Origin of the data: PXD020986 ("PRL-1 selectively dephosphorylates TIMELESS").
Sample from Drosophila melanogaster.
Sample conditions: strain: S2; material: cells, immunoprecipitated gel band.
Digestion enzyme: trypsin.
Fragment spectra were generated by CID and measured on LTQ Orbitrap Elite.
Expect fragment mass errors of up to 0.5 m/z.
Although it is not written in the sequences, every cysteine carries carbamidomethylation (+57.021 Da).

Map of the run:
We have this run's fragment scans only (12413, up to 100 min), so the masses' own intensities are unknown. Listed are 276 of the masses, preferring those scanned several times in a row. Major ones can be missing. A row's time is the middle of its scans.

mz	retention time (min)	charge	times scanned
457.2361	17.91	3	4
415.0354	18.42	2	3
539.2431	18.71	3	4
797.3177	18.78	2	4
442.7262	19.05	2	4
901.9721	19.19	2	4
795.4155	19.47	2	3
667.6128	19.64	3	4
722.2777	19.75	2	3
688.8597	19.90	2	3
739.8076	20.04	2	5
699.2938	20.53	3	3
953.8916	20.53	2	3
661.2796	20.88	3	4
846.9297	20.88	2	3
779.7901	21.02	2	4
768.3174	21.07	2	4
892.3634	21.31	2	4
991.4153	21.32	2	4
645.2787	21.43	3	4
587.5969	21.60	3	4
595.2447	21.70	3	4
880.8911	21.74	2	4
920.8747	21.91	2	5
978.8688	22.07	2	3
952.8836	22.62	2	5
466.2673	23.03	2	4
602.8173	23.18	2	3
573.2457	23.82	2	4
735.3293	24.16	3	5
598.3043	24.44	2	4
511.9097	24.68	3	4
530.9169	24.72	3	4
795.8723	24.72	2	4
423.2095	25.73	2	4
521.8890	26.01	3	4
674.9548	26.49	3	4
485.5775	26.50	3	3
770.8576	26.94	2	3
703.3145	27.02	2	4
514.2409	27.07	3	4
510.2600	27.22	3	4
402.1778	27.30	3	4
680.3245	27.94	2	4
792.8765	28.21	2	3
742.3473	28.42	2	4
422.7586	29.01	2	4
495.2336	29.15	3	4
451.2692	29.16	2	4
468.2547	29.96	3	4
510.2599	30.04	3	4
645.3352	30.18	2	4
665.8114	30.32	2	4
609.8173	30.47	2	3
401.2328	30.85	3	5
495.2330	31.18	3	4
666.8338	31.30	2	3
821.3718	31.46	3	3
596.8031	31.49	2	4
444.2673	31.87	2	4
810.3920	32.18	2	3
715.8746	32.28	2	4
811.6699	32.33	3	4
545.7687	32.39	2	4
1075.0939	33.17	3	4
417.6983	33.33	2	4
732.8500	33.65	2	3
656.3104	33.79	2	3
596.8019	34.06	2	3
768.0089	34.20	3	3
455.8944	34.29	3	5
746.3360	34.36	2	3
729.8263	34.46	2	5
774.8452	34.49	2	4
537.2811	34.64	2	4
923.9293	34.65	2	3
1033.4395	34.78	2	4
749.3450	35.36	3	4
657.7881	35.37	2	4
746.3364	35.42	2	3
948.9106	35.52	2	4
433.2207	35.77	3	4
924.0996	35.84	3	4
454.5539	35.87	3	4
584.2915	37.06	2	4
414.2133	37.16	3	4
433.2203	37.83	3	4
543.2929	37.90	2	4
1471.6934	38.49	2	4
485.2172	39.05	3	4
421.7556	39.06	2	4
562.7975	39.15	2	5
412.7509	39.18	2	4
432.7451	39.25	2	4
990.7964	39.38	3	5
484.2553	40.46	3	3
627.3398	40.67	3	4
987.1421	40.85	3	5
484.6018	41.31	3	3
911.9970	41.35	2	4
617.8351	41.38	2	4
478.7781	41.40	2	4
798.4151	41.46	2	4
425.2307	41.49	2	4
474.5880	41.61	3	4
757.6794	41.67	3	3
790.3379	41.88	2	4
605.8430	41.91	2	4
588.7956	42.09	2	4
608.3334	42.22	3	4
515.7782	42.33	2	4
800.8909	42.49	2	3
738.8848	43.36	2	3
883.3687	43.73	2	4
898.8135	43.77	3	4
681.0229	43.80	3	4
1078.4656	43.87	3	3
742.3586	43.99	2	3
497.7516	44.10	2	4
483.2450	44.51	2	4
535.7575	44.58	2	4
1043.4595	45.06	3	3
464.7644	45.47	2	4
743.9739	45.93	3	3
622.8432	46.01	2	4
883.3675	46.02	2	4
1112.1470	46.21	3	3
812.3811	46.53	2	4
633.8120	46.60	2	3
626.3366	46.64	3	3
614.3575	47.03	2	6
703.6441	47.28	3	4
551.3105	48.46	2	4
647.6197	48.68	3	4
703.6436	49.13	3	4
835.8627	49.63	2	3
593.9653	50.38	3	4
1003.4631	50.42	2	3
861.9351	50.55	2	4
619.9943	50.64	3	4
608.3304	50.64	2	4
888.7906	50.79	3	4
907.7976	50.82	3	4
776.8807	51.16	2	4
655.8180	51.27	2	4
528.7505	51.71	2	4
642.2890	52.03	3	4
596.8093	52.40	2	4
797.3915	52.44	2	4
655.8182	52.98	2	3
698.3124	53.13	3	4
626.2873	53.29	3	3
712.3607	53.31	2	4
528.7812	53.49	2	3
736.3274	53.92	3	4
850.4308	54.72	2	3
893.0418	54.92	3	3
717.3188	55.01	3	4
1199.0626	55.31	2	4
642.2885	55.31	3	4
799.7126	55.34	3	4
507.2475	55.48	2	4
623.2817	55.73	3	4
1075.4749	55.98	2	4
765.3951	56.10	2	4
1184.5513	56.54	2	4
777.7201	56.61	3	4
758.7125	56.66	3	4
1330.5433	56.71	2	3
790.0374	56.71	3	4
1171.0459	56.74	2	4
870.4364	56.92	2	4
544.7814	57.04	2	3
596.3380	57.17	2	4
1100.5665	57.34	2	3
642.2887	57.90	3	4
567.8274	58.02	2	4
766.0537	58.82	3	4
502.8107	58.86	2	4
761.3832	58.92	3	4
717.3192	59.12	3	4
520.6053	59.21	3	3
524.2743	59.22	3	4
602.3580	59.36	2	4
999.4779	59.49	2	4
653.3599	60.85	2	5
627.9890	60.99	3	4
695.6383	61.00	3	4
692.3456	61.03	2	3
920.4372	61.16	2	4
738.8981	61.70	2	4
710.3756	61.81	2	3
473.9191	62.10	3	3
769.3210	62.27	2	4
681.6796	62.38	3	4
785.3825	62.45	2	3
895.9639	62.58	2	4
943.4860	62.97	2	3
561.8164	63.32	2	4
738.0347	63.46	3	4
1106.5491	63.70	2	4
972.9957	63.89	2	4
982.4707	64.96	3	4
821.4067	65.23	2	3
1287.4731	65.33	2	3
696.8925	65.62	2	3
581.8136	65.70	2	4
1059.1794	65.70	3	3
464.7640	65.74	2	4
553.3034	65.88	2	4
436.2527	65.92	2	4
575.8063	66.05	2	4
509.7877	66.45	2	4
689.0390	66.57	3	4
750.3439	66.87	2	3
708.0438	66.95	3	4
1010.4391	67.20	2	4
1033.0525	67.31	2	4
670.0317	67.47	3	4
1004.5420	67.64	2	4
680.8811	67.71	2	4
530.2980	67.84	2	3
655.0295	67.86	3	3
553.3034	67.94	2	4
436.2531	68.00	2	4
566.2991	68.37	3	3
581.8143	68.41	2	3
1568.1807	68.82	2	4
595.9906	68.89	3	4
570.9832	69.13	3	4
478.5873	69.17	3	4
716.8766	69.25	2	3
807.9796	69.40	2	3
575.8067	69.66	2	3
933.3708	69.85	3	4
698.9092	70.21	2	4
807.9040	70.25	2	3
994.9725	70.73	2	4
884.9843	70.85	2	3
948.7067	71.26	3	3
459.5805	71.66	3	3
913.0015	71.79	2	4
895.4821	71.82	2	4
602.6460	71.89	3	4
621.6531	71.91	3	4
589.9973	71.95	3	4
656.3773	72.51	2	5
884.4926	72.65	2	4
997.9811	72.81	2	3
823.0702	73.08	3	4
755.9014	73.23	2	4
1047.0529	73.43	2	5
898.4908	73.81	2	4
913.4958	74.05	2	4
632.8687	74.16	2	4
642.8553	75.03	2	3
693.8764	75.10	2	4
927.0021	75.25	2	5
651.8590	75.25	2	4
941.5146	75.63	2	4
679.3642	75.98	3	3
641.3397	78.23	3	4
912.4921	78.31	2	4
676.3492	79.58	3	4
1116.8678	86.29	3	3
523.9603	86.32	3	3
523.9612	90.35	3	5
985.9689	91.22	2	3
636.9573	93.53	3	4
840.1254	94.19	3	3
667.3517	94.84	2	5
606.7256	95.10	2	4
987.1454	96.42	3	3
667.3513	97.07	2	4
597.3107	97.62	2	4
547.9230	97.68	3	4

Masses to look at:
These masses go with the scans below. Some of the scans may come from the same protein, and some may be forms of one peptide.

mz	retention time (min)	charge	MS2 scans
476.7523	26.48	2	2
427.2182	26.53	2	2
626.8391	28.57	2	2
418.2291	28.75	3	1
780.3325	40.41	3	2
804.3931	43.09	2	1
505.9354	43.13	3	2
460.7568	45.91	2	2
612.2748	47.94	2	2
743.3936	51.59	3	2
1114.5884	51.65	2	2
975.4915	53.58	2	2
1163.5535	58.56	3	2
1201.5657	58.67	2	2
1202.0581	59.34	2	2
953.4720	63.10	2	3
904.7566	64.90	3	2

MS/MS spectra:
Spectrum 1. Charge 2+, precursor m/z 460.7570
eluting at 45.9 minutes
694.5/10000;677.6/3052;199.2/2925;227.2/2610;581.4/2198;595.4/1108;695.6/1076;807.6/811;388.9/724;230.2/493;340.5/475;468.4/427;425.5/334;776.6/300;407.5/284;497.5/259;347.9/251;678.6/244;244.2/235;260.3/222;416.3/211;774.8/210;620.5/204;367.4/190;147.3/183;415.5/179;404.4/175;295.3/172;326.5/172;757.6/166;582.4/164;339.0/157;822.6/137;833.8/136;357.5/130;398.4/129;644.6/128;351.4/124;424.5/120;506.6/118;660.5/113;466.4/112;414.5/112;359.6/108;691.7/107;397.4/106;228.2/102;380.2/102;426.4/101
Candidate: ILVEN(deam)GFK
Estimated confidence: 0.95
Annotation: [(199.2, "a2"), (227.2, "b2"), (347.9, "y6++"), (595.4, "y5"), (694.5, "y6"), (695.6, "y6 iso1"), (807.6, "y7")]

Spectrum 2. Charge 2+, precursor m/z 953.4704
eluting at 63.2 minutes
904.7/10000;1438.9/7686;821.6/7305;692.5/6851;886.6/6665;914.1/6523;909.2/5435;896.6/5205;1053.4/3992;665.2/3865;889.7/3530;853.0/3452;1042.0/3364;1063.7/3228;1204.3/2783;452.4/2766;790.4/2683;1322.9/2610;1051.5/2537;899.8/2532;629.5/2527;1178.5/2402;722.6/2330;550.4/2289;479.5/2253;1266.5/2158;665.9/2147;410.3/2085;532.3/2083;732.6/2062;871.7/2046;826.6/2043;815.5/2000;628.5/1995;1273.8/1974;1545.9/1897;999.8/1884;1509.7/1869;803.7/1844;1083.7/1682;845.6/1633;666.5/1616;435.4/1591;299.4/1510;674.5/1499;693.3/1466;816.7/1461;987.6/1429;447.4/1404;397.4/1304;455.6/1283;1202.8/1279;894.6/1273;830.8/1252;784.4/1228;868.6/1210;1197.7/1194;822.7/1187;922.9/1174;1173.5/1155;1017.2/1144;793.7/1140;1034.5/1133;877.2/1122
Candidate: ALVIANM(ox)NIEEAADM(ox)LR
Estimated confidence: 0.90
Annotation: [(397.4, "b4"), (435.4, "y3"), (532.3, "y9++ or y4-H2O"), (550.4, "y4"), (674.5, "y6-H2O"), (692.5, "y6"), (693.3, "y6 iso1"), (821.6, "y7"), (822.7, "y7 iso1"), (826.6, "b8-NH3"), (1063.7, "y9"), (1197.7, "b11-NH3"), (1438.9, "y12"), (1509.7, "y13")]

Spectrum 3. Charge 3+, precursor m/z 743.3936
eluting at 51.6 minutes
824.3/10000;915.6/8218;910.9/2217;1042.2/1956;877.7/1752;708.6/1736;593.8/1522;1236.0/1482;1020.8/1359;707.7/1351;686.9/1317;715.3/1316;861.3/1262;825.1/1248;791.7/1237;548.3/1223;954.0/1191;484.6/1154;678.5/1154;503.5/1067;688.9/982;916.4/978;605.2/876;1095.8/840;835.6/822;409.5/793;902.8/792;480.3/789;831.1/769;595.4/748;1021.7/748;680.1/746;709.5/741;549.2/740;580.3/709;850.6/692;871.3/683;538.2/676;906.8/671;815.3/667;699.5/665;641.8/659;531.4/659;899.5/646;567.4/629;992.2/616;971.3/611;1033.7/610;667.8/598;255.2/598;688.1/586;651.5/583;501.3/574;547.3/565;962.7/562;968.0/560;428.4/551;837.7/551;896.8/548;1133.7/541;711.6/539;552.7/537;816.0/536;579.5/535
Candidate: QQIQNLQNQINAQQAVYVK
Estimated confidence: 0.99
Annotation: [(409.5, "y3"), (484.6, "b8++"), (548.3, "b9++"), (567.4, "y10++"), (579.5, "y5"), (595.4, "b5-NH3"), (605.2, "b10++"), (707.7, "y6"), (708.6, "b6-NH3"), (709.5, "b6-NH3 iso1"), (835.6, "y7"), (861.3, "b15++"), (906.8, "y8"), (910.9, "b16++"), (992.2, "b17++"), (1020.8, "y9"), (1021.7, "y9 iso1"), (1095.8, "b9"), (1133.7, "y10")]

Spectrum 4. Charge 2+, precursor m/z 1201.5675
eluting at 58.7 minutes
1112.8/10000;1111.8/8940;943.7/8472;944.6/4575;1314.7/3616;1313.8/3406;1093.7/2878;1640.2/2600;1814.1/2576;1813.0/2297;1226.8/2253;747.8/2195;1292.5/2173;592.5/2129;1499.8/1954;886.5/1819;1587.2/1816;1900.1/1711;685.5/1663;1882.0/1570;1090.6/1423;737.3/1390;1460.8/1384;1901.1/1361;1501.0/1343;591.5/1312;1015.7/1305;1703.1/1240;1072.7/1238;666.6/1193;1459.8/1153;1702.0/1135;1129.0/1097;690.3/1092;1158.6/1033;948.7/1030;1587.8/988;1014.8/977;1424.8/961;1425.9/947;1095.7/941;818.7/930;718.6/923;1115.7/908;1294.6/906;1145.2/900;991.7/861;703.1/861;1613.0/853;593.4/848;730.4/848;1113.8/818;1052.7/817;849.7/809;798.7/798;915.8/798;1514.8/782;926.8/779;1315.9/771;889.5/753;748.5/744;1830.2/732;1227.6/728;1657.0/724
Candidate: SNSTLAQNSWSDPAPVGVSWGNK
Estimated confidence: 0.99
Annotation: [(591.5, "y5"), (685.5, "b7-NH3"), (798.7, "b8-H2O"), (886.5, "b9-NH3"), (943.7, "y9"), (944.6, "y9 iso1"), (1014.8, "y10"), (1072.7, "b10-NH3"), (1111.8, "y11"), (1158.6, "b11-H2O"), (1226.8, "y12"), (1227.6, "y12 iso1"), (1313.8, "y13"), (1459.8, "b14"), (1499.8, "y14"), (1501.0, "y14 iso1"), (1882.0, "b19-NH3 or y18-H2O"), (1900.1, "y18"), (1901.1, "y18 iso1")]

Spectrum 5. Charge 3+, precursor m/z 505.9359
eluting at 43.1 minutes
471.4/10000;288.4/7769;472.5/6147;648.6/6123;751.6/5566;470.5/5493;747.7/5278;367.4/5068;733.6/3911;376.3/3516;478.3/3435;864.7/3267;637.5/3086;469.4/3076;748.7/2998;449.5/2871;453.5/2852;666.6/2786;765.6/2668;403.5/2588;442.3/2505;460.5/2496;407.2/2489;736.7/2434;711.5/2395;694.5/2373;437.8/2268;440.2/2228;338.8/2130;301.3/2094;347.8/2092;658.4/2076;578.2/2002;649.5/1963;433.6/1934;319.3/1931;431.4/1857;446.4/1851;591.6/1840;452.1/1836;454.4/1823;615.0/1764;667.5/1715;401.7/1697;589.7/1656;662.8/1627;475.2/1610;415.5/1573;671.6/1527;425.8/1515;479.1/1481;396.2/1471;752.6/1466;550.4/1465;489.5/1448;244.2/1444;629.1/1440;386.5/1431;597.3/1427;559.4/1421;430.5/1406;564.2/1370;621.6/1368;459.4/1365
Candidate: EIRPLGVGGSM(ox)DIR
Estimated confidence: 0.99
Annotation: [(288.4, "y2"), (376.3, "y7++"), (403.5, "y3"), (550.4, "y4"), (559.4, "y11++"), (591.6, "b5-H2O"), (615.0, "b12++"), (637.5, "y5"), (648.6, "b6-H2O"), (666.6, "b6"), (671.6, "b13++"), (751.6, "y7"), (752.6, "y7 iso1"), (765.6, "b7")]

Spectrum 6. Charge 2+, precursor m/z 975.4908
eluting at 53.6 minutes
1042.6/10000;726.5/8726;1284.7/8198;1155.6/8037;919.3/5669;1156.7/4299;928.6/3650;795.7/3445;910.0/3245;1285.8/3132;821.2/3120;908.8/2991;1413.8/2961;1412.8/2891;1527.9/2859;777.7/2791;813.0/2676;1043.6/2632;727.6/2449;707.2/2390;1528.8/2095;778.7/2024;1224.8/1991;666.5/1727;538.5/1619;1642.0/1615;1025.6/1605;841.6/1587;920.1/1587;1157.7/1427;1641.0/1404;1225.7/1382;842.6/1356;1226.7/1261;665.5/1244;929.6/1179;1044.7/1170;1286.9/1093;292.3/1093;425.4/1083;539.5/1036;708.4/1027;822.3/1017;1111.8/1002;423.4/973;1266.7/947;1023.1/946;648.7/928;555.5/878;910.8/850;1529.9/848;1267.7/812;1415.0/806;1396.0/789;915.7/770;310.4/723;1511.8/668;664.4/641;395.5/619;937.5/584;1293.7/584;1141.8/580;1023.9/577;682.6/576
Candidate: LPVLDKEINSDSTEFSR
Estimated confidence: 0.99
Annotation: [(292.3, "b3-H2O"), (310.4, "b3"), (395.5, "a4"), (423.4, "b4"), (538.5, "y4 or b5"), (555.5, "b10++"), (648.7, "b6-H2O"), (666.5, "b6"), (707.2, "y12++ or b13++"), (708.4, "y6-H2O"), (726.5, "y6"), (727.6, "y6 iso1"), (777.7, "b7-H2O"), (795.7, "b7"), (821.2, "y14++"), (841.6, "y7"), (908.8, "b8"), (919.3, "y16++"), (928.6, "y8"), (929.6, "y8 iso1"), (1025.6, "y9-NH3"), (1042.6, "y9"), (1043.6, "y9 iso1"), (1155.6, "y10"), (1156.7, "y10 iso1"), (1224.8, "b11"), (1225.7, "b11 iso1"), (1266.7, "y11-H2O"), (1284.7, "y11"), (1285.8, "y11 iso1"), (1293.7, "b12-H2O"), (1412.8, "y12"), (1413.8, "y12 iso1"), (1527.9, "y13"), (1528.8, "y13 iso1"), (1641.0, "y14"), (1642.0, "y14 iso1")]

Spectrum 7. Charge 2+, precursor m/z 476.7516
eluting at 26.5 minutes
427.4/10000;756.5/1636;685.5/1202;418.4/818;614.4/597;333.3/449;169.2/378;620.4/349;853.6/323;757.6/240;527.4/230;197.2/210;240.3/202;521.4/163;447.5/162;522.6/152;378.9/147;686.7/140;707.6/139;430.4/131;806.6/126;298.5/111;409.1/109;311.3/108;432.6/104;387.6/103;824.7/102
Candidate: VPAASGHWK
Estimated confidence: 0.99
Annotation: [(169.2, "a2"), (197.2, "b2"), (240.3, "a3"), (333.3, "y2"), (418.4, "y8-H2O++"), (427.4, "y8++"), (527.4, "y4"), (614.4, "y5"), (620.4, "b7"), (685.5, "y6"), (756.5, "y7"), (757.6, "y7 iso1"), (853.6, "y8")]

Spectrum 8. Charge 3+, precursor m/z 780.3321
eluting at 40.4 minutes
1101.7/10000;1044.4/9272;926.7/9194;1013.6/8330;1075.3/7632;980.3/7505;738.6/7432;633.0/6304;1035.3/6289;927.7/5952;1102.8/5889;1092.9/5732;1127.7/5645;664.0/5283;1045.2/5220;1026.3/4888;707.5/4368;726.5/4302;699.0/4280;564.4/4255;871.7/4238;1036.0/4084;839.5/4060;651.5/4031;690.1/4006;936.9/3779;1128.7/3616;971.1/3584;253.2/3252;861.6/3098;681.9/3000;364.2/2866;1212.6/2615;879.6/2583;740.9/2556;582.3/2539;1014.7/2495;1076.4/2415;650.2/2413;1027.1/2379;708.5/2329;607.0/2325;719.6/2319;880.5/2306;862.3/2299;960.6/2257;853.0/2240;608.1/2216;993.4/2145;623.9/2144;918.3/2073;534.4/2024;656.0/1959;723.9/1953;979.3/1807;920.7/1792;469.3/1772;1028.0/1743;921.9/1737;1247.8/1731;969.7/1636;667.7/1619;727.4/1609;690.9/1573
Candidate: HDESLGSYADHNSSTSSGGFAGR
Estimated confidence: 0.99
Annotation: [(253.2, "b2"), (364.2, "b7++ or b3-H2O"), (469.3, "b4"), (564.4, "y6 or y12++"), (582.3, "b5"), (607.0, "b11++"), (633.0, "y13++"), (651.5, "y7"), (664.0, "b12++"), (707.5, "b13++"), (726.5, "b7"), (727.4, "b7 iso1"), (738.6, "y8"), (839.5, "y9"), (879.6, "y18++ or b17-H2O++"), (926.7, "y10"), (927.7, "y10 iso1"), (960.6, "b9"), (1013.6, "y11"), (1014.7, "y11 iso1"), (1044.4, "y21++"), (1101.7, "y22++"), (1127.7, "y12"), (1128.7, "y12 iso1"), (1212.6, "b11")]

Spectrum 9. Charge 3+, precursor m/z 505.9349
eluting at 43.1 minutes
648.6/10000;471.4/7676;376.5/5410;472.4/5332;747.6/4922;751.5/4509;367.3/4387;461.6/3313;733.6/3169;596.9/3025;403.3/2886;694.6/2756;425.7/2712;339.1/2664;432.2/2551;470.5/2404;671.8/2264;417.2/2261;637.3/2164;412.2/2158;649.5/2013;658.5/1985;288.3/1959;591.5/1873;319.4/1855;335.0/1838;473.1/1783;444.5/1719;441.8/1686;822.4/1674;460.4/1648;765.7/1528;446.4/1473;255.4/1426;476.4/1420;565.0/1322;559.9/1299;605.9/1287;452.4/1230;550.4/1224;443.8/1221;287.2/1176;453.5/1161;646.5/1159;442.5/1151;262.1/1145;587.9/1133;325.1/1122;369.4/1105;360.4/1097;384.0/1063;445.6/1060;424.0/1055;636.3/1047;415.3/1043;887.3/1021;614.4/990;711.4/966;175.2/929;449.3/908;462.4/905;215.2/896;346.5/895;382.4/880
Same precursor as scan 5 and at about the same time. Shared peaks include that scan's y2, y3, y4, y7 and y7++.
Candidate: EIRPLGVGGSM(ox)DIR
Estimated confidence: 0.99
Annotation: [(175.2, "y1"), (215.2, "a2"), (288.3, "y2"), (376.5, "y7++"), (403.3, "y3"), (425.7, "y8++ or y12+++"), (550.4, "y4"), (591.5, "b5-H2O"), (637.3, "y5 or y12++"), (751.5, "y7")]

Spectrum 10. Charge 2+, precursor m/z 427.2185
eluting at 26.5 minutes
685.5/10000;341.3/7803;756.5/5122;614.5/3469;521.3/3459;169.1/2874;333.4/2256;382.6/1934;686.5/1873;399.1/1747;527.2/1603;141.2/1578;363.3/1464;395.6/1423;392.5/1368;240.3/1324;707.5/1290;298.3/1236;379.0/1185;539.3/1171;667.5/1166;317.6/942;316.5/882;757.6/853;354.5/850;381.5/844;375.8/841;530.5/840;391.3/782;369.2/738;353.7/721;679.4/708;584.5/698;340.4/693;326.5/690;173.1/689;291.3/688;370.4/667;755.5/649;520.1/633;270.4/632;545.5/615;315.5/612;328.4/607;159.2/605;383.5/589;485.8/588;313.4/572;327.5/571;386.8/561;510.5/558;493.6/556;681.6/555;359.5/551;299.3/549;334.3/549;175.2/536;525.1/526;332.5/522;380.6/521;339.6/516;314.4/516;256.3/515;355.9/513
Compared with scan 7, this peptide measures about 99.07 Da lighter. Recurring here: that scan's y2, y4, y5, y6 and y7. Shifted by that mass: that scan's b7 to 521.3 (b6 here).
Candidate: PAASGHWK
Estimated confidence: 0.99
Annotation: [(141.2, "a2"), (159.2, "Imm-W"), (169.1, "b2"), (240.3, "b3"), (333.4, "y2"), (379.0, "y7++"), (521.3, "b6"), (527.2, "y4"), (614.5, "y5"), (667.5, "y6-H2O"), (685.5, "y6"), (686.5, "y6 iso1"), (707.5, "b7"), (756.5, "y7"), (757.6, "y7 iso1")]

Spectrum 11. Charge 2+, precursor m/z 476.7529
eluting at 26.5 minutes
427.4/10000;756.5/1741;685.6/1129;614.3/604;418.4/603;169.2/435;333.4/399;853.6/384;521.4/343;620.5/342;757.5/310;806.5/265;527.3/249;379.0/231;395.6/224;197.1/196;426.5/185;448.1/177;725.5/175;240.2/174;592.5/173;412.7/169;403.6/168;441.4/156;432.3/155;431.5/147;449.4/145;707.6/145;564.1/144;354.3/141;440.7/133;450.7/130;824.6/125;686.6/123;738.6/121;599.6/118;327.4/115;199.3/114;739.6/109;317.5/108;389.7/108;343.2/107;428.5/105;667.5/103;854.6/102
Same precursor as scan 7 and at about the same time. Recurring here: scan 7's b7, y2, y4, y5, y6, y7, y8 and y8++.
Candidate: VPAASGHWK
Estimated confidence: 0.99
Annotation: [(169.2, "a2"), (333.4, "y2"), (379.0, "y7++"), (418.4, "y8-H2O++"), (427.4, "y8++"), (527.3, "y4"), (614.3, "y5"), (620.5, "b7"), (685.6, "y6"), (686.6, "y6 iso1"), (756.5, "y7"), (757.5, "y7 iso1"), (806.5, "b8"), (853.6, "y8"), (854.6, "y8 iso1")]

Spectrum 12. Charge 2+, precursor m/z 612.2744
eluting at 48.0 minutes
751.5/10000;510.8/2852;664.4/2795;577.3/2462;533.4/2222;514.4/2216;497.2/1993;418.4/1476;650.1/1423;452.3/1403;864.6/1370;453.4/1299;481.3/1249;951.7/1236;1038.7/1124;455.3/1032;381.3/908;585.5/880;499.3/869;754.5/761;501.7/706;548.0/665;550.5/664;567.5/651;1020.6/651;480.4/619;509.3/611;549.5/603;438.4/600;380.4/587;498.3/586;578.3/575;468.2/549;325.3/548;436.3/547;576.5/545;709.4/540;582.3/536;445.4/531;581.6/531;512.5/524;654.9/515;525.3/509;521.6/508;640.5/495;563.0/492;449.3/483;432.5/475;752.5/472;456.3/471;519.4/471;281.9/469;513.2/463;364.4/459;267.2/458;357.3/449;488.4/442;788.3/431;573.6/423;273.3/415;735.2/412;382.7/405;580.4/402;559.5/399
Candidate: ANSSLSMDGWR
Estimated confidence: 0.99
Annotation: [(273.3, "b3"), (418.4, "y3"), (455.3, "b5-H2O"), (533.4, "y4"), (664.4, "y5"), (751.5, "y6"), (752.5, "y6 iso1"), (864.6, "y7"), (951.7, "y8"), (1020.6, "y9-H2O"), (1038.7, "y9")]

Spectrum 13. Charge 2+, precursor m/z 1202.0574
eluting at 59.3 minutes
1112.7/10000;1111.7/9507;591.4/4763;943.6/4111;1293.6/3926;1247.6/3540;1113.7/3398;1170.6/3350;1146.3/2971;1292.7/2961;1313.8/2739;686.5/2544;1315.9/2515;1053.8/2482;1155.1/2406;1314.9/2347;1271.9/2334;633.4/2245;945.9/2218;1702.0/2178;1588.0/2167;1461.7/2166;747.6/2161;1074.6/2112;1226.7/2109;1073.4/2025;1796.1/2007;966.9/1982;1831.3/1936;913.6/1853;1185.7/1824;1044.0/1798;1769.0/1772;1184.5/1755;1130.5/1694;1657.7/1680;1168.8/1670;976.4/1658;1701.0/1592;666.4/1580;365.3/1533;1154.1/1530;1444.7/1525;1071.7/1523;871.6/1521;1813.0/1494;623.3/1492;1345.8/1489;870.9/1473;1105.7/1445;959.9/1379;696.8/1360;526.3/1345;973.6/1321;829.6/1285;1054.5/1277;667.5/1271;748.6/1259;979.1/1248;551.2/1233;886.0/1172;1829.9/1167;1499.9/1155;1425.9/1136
Candidate: SNSTLAQN(deam)SWSDPAPVGVSWGNK
Estimated confidence: 0.45
Lower-ranked matches: SNSTLAQ(deam)NSWSDPAPVGVSWGNK (confidence 0.35); SN(deam)STLAQNSWSDPAPVGVSWGNK (confidence 0.05)
Annotation under the best match: [(591.4, "y5"), (747.6, "y7"), (748.6, "y7 iso1"), (829.6, "y8-NH3"), (943.6, "y9"), (1111.7, "y11"), (1226.7, "y12"), (1292.7, "b12"), (1313.8, "y13"), (1314.9, "y13 iso1"), (1499.9, "y14"), (1702.0, "y16"), (1813.0, "b18"), (1829.9, "y17")]

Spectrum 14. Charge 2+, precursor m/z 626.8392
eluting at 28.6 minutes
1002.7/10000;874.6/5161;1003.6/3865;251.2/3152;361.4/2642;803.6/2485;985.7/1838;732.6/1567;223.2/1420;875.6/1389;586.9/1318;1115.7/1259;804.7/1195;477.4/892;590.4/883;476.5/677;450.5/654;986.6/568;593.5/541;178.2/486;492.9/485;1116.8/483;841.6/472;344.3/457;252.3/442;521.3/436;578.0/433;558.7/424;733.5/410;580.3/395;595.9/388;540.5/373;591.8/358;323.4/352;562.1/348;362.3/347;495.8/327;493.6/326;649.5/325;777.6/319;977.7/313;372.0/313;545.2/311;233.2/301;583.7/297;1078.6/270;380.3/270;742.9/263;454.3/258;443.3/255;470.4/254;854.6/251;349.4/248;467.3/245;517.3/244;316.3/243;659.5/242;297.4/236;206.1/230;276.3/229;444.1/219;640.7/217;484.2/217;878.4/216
Candidate: HLQAAQQSLTR
Estimated confidence: 0.99
Annotation: [(223.2, "a2"), (251.2, "b2"), (276.3, "y2"), (361.4, "b3-H2O"), (450.5, "b4"), (476.5, "y4"), (649.5, "b6"), (732.6, "y6"), (733.5, "y6 iso1"), (777.6, "b7"), (803.6, "y7"), (804.7, "y7 iso1"), (874.6, "y8"), (875.6, "y8 iso1"), (977.7, "b9"), (985.7, "y9-NH3"), (986.6, "y9-NH3 iso1"), (1002.7, "y9"), (1003.6, "y9 iso1"), (1115.7, "y10"), (1116.8, "y10 iso1")]

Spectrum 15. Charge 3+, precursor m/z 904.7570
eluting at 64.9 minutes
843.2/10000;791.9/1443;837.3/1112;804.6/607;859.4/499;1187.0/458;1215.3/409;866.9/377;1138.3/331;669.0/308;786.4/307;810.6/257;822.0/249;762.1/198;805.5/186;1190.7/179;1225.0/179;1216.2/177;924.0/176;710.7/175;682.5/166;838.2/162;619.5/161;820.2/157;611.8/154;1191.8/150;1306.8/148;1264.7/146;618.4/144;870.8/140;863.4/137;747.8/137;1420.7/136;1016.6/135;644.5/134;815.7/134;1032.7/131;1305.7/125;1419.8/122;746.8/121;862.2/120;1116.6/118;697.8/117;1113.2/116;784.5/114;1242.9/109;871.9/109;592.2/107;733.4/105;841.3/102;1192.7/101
Candidate: DAPGPPM(ox)WKPSINN(deam)GTDLWESNLR
Estimated confidence: 0.50
Lower-ranked matches: DAPGPPMWKP(ox)SINN(deam)GTDLWESNLR (confidence 0.15); DAPGPP(ox)MWKPSINN(deam)GTDLWESNLR (confidence 0.15); DAP(ox)GPPMWKPSINN(deam)GTDLWESNLR (confidence 0.10)
Annotation under the best match: [(791.9, "y20+++"), (804.6, "y6"), (805.5, "y6 iso1"), (843.2, "y22+++"), (859.4, "y15++"), (1138.3, "y19++"), (1187.0, "y20++"), (1215.3, "y21++")]

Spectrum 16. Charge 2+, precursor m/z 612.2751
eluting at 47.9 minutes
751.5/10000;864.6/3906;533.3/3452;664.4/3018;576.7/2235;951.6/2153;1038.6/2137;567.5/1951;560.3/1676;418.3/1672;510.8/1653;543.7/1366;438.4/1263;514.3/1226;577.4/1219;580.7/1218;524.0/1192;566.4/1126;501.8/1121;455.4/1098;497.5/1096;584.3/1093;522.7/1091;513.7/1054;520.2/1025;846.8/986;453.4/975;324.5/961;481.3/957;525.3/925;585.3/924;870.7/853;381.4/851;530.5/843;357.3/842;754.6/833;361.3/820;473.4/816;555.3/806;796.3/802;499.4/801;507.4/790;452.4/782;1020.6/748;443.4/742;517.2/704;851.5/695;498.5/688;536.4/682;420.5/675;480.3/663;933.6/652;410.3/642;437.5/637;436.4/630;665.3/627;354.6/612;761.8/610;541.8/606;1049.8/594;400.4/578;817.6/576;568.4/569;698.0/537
The same precursor as scan 12 and at about the same time. The peaks in common include that scan's y3, y4, y5, y6, y7, y8 and y9.
Candidate: ANSSLSMDGWR
Estimated confidence: 0.99
Annotation: [(361.3, "y2"), (400.4, "y3-H2O"), (418.3, "y3"), (455.4, "b5-H2O"), (473.4, "b5"), (533.3, "y4"), (560.3, "b6"), (664.4, "y5"), (665.3, "y5 iso1"), (751.5, "y6"), (864.6, "y7"), (933.6, "y8-H2O"), (951.6, "y8"), (1020.6, "y9-H2O"), (1038.6, "y9")]

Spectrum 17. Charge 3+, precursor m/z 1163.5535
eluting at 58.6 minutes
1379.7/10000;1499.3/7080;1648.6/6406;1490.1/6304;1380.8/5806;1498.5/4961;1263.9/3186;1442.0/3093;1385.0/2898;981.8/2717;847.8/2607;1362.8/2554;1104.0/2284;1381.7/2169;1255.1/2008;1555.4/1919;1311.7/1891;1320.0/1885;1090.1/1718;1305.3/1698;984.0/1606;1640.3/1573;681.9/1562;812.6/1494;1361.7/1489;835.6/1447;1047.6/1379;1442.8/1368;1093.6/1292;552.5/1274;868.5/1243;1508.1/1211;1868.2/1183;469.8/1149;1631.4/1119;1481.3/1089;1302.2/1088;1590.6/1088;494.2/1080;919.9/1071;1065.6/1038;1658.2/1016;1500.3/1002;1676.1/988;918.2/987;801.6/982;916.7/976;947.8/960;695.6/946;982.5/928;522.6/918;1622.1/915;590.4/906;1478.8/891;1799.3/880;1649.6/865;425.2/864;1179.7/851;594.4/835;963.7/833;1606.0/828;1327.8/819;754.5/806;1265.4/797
Candidate: GHDAINNLQSNFSELNINKPSGYQGASNQQSR
Estimated confidence: 0.90
Annotation: [(494.2, "b5"), (590.4, "b6-H2O"), (754.5, "y14++"), (835.6, "b8"), (963.7, "b9"), (981.8, "y18++"), (982.5, "b18-H2O++"), (1104.0, "b20++"), (1263.9, "y23++"), (1265.4, "y12-NH3"), (1311.7, "b12"), (1327.8, "y24++"), (1361.7, "y13-H2O"), (1379.7, "y13"), (1380.8, "y13 iso1"), (1498.5, "y27++"), (1590.6, "y29++"), (1658.2, "b31++"), (1868.2, "b17")]

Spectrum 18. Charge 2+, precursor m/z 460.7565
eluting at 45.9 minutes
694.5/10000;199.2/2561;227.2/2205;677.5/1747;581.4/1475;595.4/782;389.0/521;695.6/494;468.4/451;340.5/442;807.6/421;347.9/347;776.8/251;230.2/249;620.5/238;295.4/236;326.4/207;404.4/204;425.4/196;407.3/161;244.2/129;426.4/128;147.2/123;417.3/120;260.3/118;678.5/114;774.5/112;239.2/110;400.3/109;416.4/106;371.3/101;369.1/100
Same precursor as scan 1 and at about the same time. Shared peaks include that scan's b2, y5, y6, y6++ and y7.
Candidate: ILVEN(deam)GFK
Estimated confidence: 0.90
Annotation: [(147.2, "y1"), (199.2, "a2"), (227.2, "b2"), (326.4, "b3"), (347.9, "y6++"), (404.4, "y7++"), (595.4, "y5"), (677.5, "y6-NH3"), (678.5, "y6-NH3 iso1"), (694.5, "y6"), (695.6, "y6 iso1"), (774.5, "b7"), (807.6, "y7")]

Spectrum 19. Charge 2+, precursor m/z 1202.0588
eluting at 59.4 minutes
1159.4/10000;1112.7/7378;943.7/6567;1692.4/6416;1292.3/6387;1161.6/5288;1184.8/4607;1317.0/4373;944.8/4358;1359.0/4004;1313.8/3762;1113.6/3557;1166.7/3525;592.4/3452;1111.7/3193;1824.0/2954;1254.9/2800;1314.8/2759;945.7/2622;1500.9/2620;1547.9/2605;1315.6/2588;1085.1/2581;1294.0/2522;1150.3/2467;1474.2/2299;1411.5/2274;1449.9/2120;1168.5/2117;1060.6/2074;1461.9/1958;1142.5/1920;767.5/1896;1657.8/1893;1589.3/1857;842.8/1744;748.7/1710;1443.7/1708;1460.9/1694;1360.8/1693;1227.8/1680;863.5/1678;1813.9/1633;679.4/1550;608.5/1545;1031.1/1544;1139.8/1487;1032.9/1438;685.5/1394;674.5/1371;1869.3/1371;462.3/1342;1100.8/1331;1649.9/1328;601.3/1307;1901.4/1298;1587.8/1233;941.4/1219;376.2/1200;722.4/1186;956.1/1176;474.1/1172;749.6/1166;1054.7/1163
Candidate: no reliable match

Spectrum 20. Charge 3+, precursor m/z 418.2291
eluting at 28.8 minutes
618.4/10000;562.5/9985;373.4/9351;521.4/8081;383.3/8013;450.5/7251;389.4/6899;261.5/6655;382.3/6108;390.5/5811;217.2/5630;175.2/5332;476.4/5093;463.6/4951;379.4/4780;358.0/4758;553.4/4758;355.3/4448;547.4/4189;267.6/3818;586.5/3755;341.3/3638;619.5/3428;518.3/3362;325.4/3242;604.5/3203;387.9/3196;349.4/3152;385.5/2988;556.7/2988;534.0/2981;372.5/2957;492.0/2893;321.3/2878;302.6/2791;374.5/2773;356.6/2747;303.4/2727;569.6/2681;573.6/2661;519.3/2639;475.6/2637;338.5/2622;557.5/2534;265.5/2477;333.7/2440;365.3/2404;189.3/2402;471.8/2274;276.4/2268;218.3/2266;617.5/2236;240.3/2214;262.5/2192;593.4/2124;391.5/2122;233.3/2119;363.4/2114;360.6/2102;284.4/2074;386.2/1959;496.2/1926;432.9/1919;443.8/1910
Same neutral mass as scan 14, at another charge and at about the same time. Recurring here: that scan's b4, y2 and y4.
Candidate: HLQAAQQSLTR
Estimated confidence: 0.98
Annotation: [(175.2, "y1"), (233.3, "b2-H2O"), (261.5, "b5++"), (276.4, "y2"), (325.4, "b6++"), (379.4, "b3"), (389.4, "y3"), (432.9, "b8++"), (450.5, "b4"), (476.4, "y4"), (521.4, "b5"), (604.5, "y5")]

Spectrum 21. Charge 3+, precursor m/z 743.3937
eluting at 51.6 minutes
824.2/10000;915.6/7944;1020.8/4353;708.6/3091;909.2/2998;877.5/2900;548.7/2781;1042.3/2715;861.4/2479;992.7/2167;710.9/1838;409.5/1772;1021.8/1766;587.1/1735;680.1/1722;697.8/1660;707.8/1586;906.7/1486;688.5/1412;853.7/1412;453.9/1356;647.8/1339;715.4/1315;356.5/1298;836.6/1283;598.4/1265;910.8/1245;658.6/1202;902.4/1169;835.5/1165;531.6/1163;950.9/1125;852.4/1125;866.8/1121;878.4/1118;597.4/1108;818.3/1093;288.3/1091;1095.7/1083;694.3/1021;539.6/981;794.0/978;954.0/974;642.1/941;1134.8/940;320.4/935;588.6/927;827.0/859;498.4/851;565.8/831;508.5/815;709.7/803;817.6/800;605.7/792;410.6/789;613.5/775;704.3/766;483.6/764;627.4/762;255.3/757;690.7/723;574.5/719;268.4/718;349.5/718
Same precursor as scan 3 and at about the same time. Shared peaks include scan 3's b9, b9++, b15++, b16++, y3, y8 and y9.
Candidate: QQIQNLQNQINAQQAVYVK
Estimated confidence: 0.99
Annotation: [(409.5, "y3"), (453.9, "y8++"), (498.4, "b4"), (508.5, "y4"), (539.6, "b9-H2O++"), (548.7, "b9++"), (688.5, "y12++ or b12-H2O++"), (690.7, "y6-NH3"), (697.8, "b12++"), (708.6, "b6-NH3"), (709.7, "b6-NH3 iso1"), (835.5, "y7 or b7-H2O"), (853.7, "b7"), (861.4, "b15++"), (906.7, "y8"), (910.8, "b16++"), (1020.8, "y9"), (1021.8, "y9 iso1"), (1095.7, "b9")]

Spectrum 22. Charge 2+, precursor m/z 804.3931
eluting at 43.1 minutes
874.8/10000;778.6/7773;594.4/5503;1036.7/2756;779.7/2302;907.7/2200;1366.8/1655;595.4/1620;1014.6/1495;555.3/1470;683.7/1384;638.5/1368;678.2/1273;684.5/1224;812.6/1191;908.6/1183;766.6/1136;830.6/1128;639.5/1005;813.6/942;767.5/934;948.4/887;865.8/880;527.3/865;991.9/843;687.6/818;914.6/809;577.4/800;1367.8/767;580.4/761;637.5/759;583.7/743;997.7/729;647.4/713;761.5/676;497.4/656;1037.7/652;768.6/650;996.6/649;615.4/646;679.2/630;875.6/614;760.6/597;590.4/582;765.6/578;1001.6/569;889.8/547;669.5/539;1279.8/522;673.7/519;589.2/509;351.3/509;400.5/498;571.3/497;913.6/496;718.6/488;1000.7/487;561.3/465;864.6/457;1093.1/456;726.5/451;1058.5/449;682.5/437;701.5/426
Candidate: QISGWEEPSPPPQR
Estimated confidence: 0.99
Annotation: [(400.5, "y3"), (497.4, "y4"), (555.3, "b5-NH3"), (577.4, "y5-NH3"), (594.4, "y5"), (595.4, "y5 iso1"), (701.5, "b6"), (760.6, "y7-H2O"), (761.5, "y7-NH3"), (778.6, "y7"), (779.7, "y7 iso1"), (830.6, "b7"), (907.7, "y8"), (908.6, "y8 iso1"), (996.6, "b9-H2O"), (997.7, "b9-NH3"), (1014.6, "b9"), (1036.7, "y9"), (1037.7, "y9 iso1"), (1279.8, "y11"), (1366.8, "y12"), (1367.8, "y12 iso1")]

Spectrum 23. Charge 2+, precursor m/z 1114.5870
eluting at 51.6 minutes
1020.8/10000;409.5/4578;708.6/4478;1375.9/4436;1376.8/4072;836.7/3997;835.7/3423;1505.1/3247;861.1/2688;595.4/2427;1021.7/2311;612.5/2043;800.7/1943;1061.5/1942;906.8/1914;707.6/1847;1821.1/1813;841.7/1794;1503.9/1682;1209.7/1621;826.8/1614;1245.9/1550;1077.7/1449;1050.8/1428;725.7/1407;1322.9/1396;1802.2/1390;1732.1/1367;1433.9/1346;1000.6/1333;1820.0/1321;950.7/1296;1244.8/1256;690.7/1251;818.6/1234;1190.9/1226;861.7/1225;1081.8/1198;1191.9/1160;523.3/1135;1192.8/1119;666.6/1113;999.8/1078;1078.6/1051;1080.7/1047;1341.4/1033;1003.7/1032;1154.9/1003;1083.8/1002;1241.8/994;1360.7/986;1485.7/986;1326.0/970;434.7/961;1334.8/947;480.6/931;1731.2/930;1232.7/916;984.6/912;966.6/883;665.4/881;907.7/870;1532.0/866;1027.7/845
The same neutral mass as scan 21, in a different charge state and at about the same time. Recurring here: scan 21's y3, y8 and y9.
Candidate: QQIQNLQNQINAQQAVYVK
Estimated confidence: 0.99
Annotation: [(409.5, "y3"), (595.4, "b5-NH3"), (612.5, "b5"), (690.7, "y6-NH3"), (707.6, "y6 or b6-H2O"), (708.6, "b6-NH3"), (725.7, "b6"), (818.6, "y7-NH3"), (835.7, "y7"), (836.7, "b7-NH3"), (906.8, "y8"), (907.7, "y8 iso1"), (950.7, "b8-NH3"), (1003.7, "y9-NH3"), (1020.8, "y9"), (1021.7, "y9 iso1"), (1050.8, "y18++"), (1077.7, "b9-H2O"), (1078.6, "b9-H2O iso1"), (1190.9, "b10-H2O"), (1191.9, "b10-H2O iso1"), (1322.9, "b11"), (1375.9, "y12"), (1376.8, "y12 iso1"), (1503.9, "y13 or b13-H2O"), (1731.2, "y15"), (1820.0, "b16"), (1821.1, "b16 iso1")]

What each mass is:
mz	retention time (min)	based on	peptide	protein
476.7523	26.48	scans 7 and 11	VPAASGHWK	gw
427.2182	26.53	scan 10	PAASGHWK	gw
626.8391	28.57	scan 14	HLQAAQQSLTR	gw
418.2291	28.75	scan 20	HLQAAQQSLTR	gw
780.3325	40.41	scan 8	HDESLGSYADHNSSTSSGGFAGR	gw
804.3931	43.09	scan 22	QISGWEEPSPPPQR	gw
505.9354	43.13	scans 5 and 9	EIRPLGVGGSM(ox)DIR	gw
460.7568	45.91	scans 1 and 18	ILVEN(deam)GFK	gw
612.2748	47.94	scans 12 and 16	ANSSLSMDGWR	gw
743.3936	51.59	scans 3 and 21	QQIQNLQNQINAQQAVYVK	gw
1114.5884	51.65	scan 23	QQIQNLQNQINAQQAVYVK	gw
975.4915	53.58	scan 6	LPVLDKEINSDSTEFSR	gw
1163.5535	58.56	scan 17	GHDAINNLQSNFSELNINKPSGYQGASNQQSR	gw
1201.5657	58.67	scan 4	SNSTLAQNSWSDPAPVGVSWGNK	gw
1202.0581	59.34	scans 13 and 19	SNSTLAQN(deam)SWSDPAPVGVSWGNK (site uncertain)	gw
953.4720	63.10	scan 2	ALVIANM(ox)NIEEAADM(ox)LR	gw
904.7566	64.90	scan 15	DAPGPPM(ox)WKPSINN(deam)GTDLWESNLR (site uncertain)	gw

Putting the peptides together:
- Scans 1, 2, 3, 4, 5, 6, 7, 8, 9, 10, 11, 12, 13, 14, 15, 16, 17, 18, 20, 21, 22 and 23: 14 peptides of Protein Gawky (gw, Q8SY33). These scans cover residues 34-57, 179-192, 312-325, 344-352, 465-487, 556-563, 570-597, 599-621, 761-771, 789-807, 840-871 and 877-893 of its 1384 residues.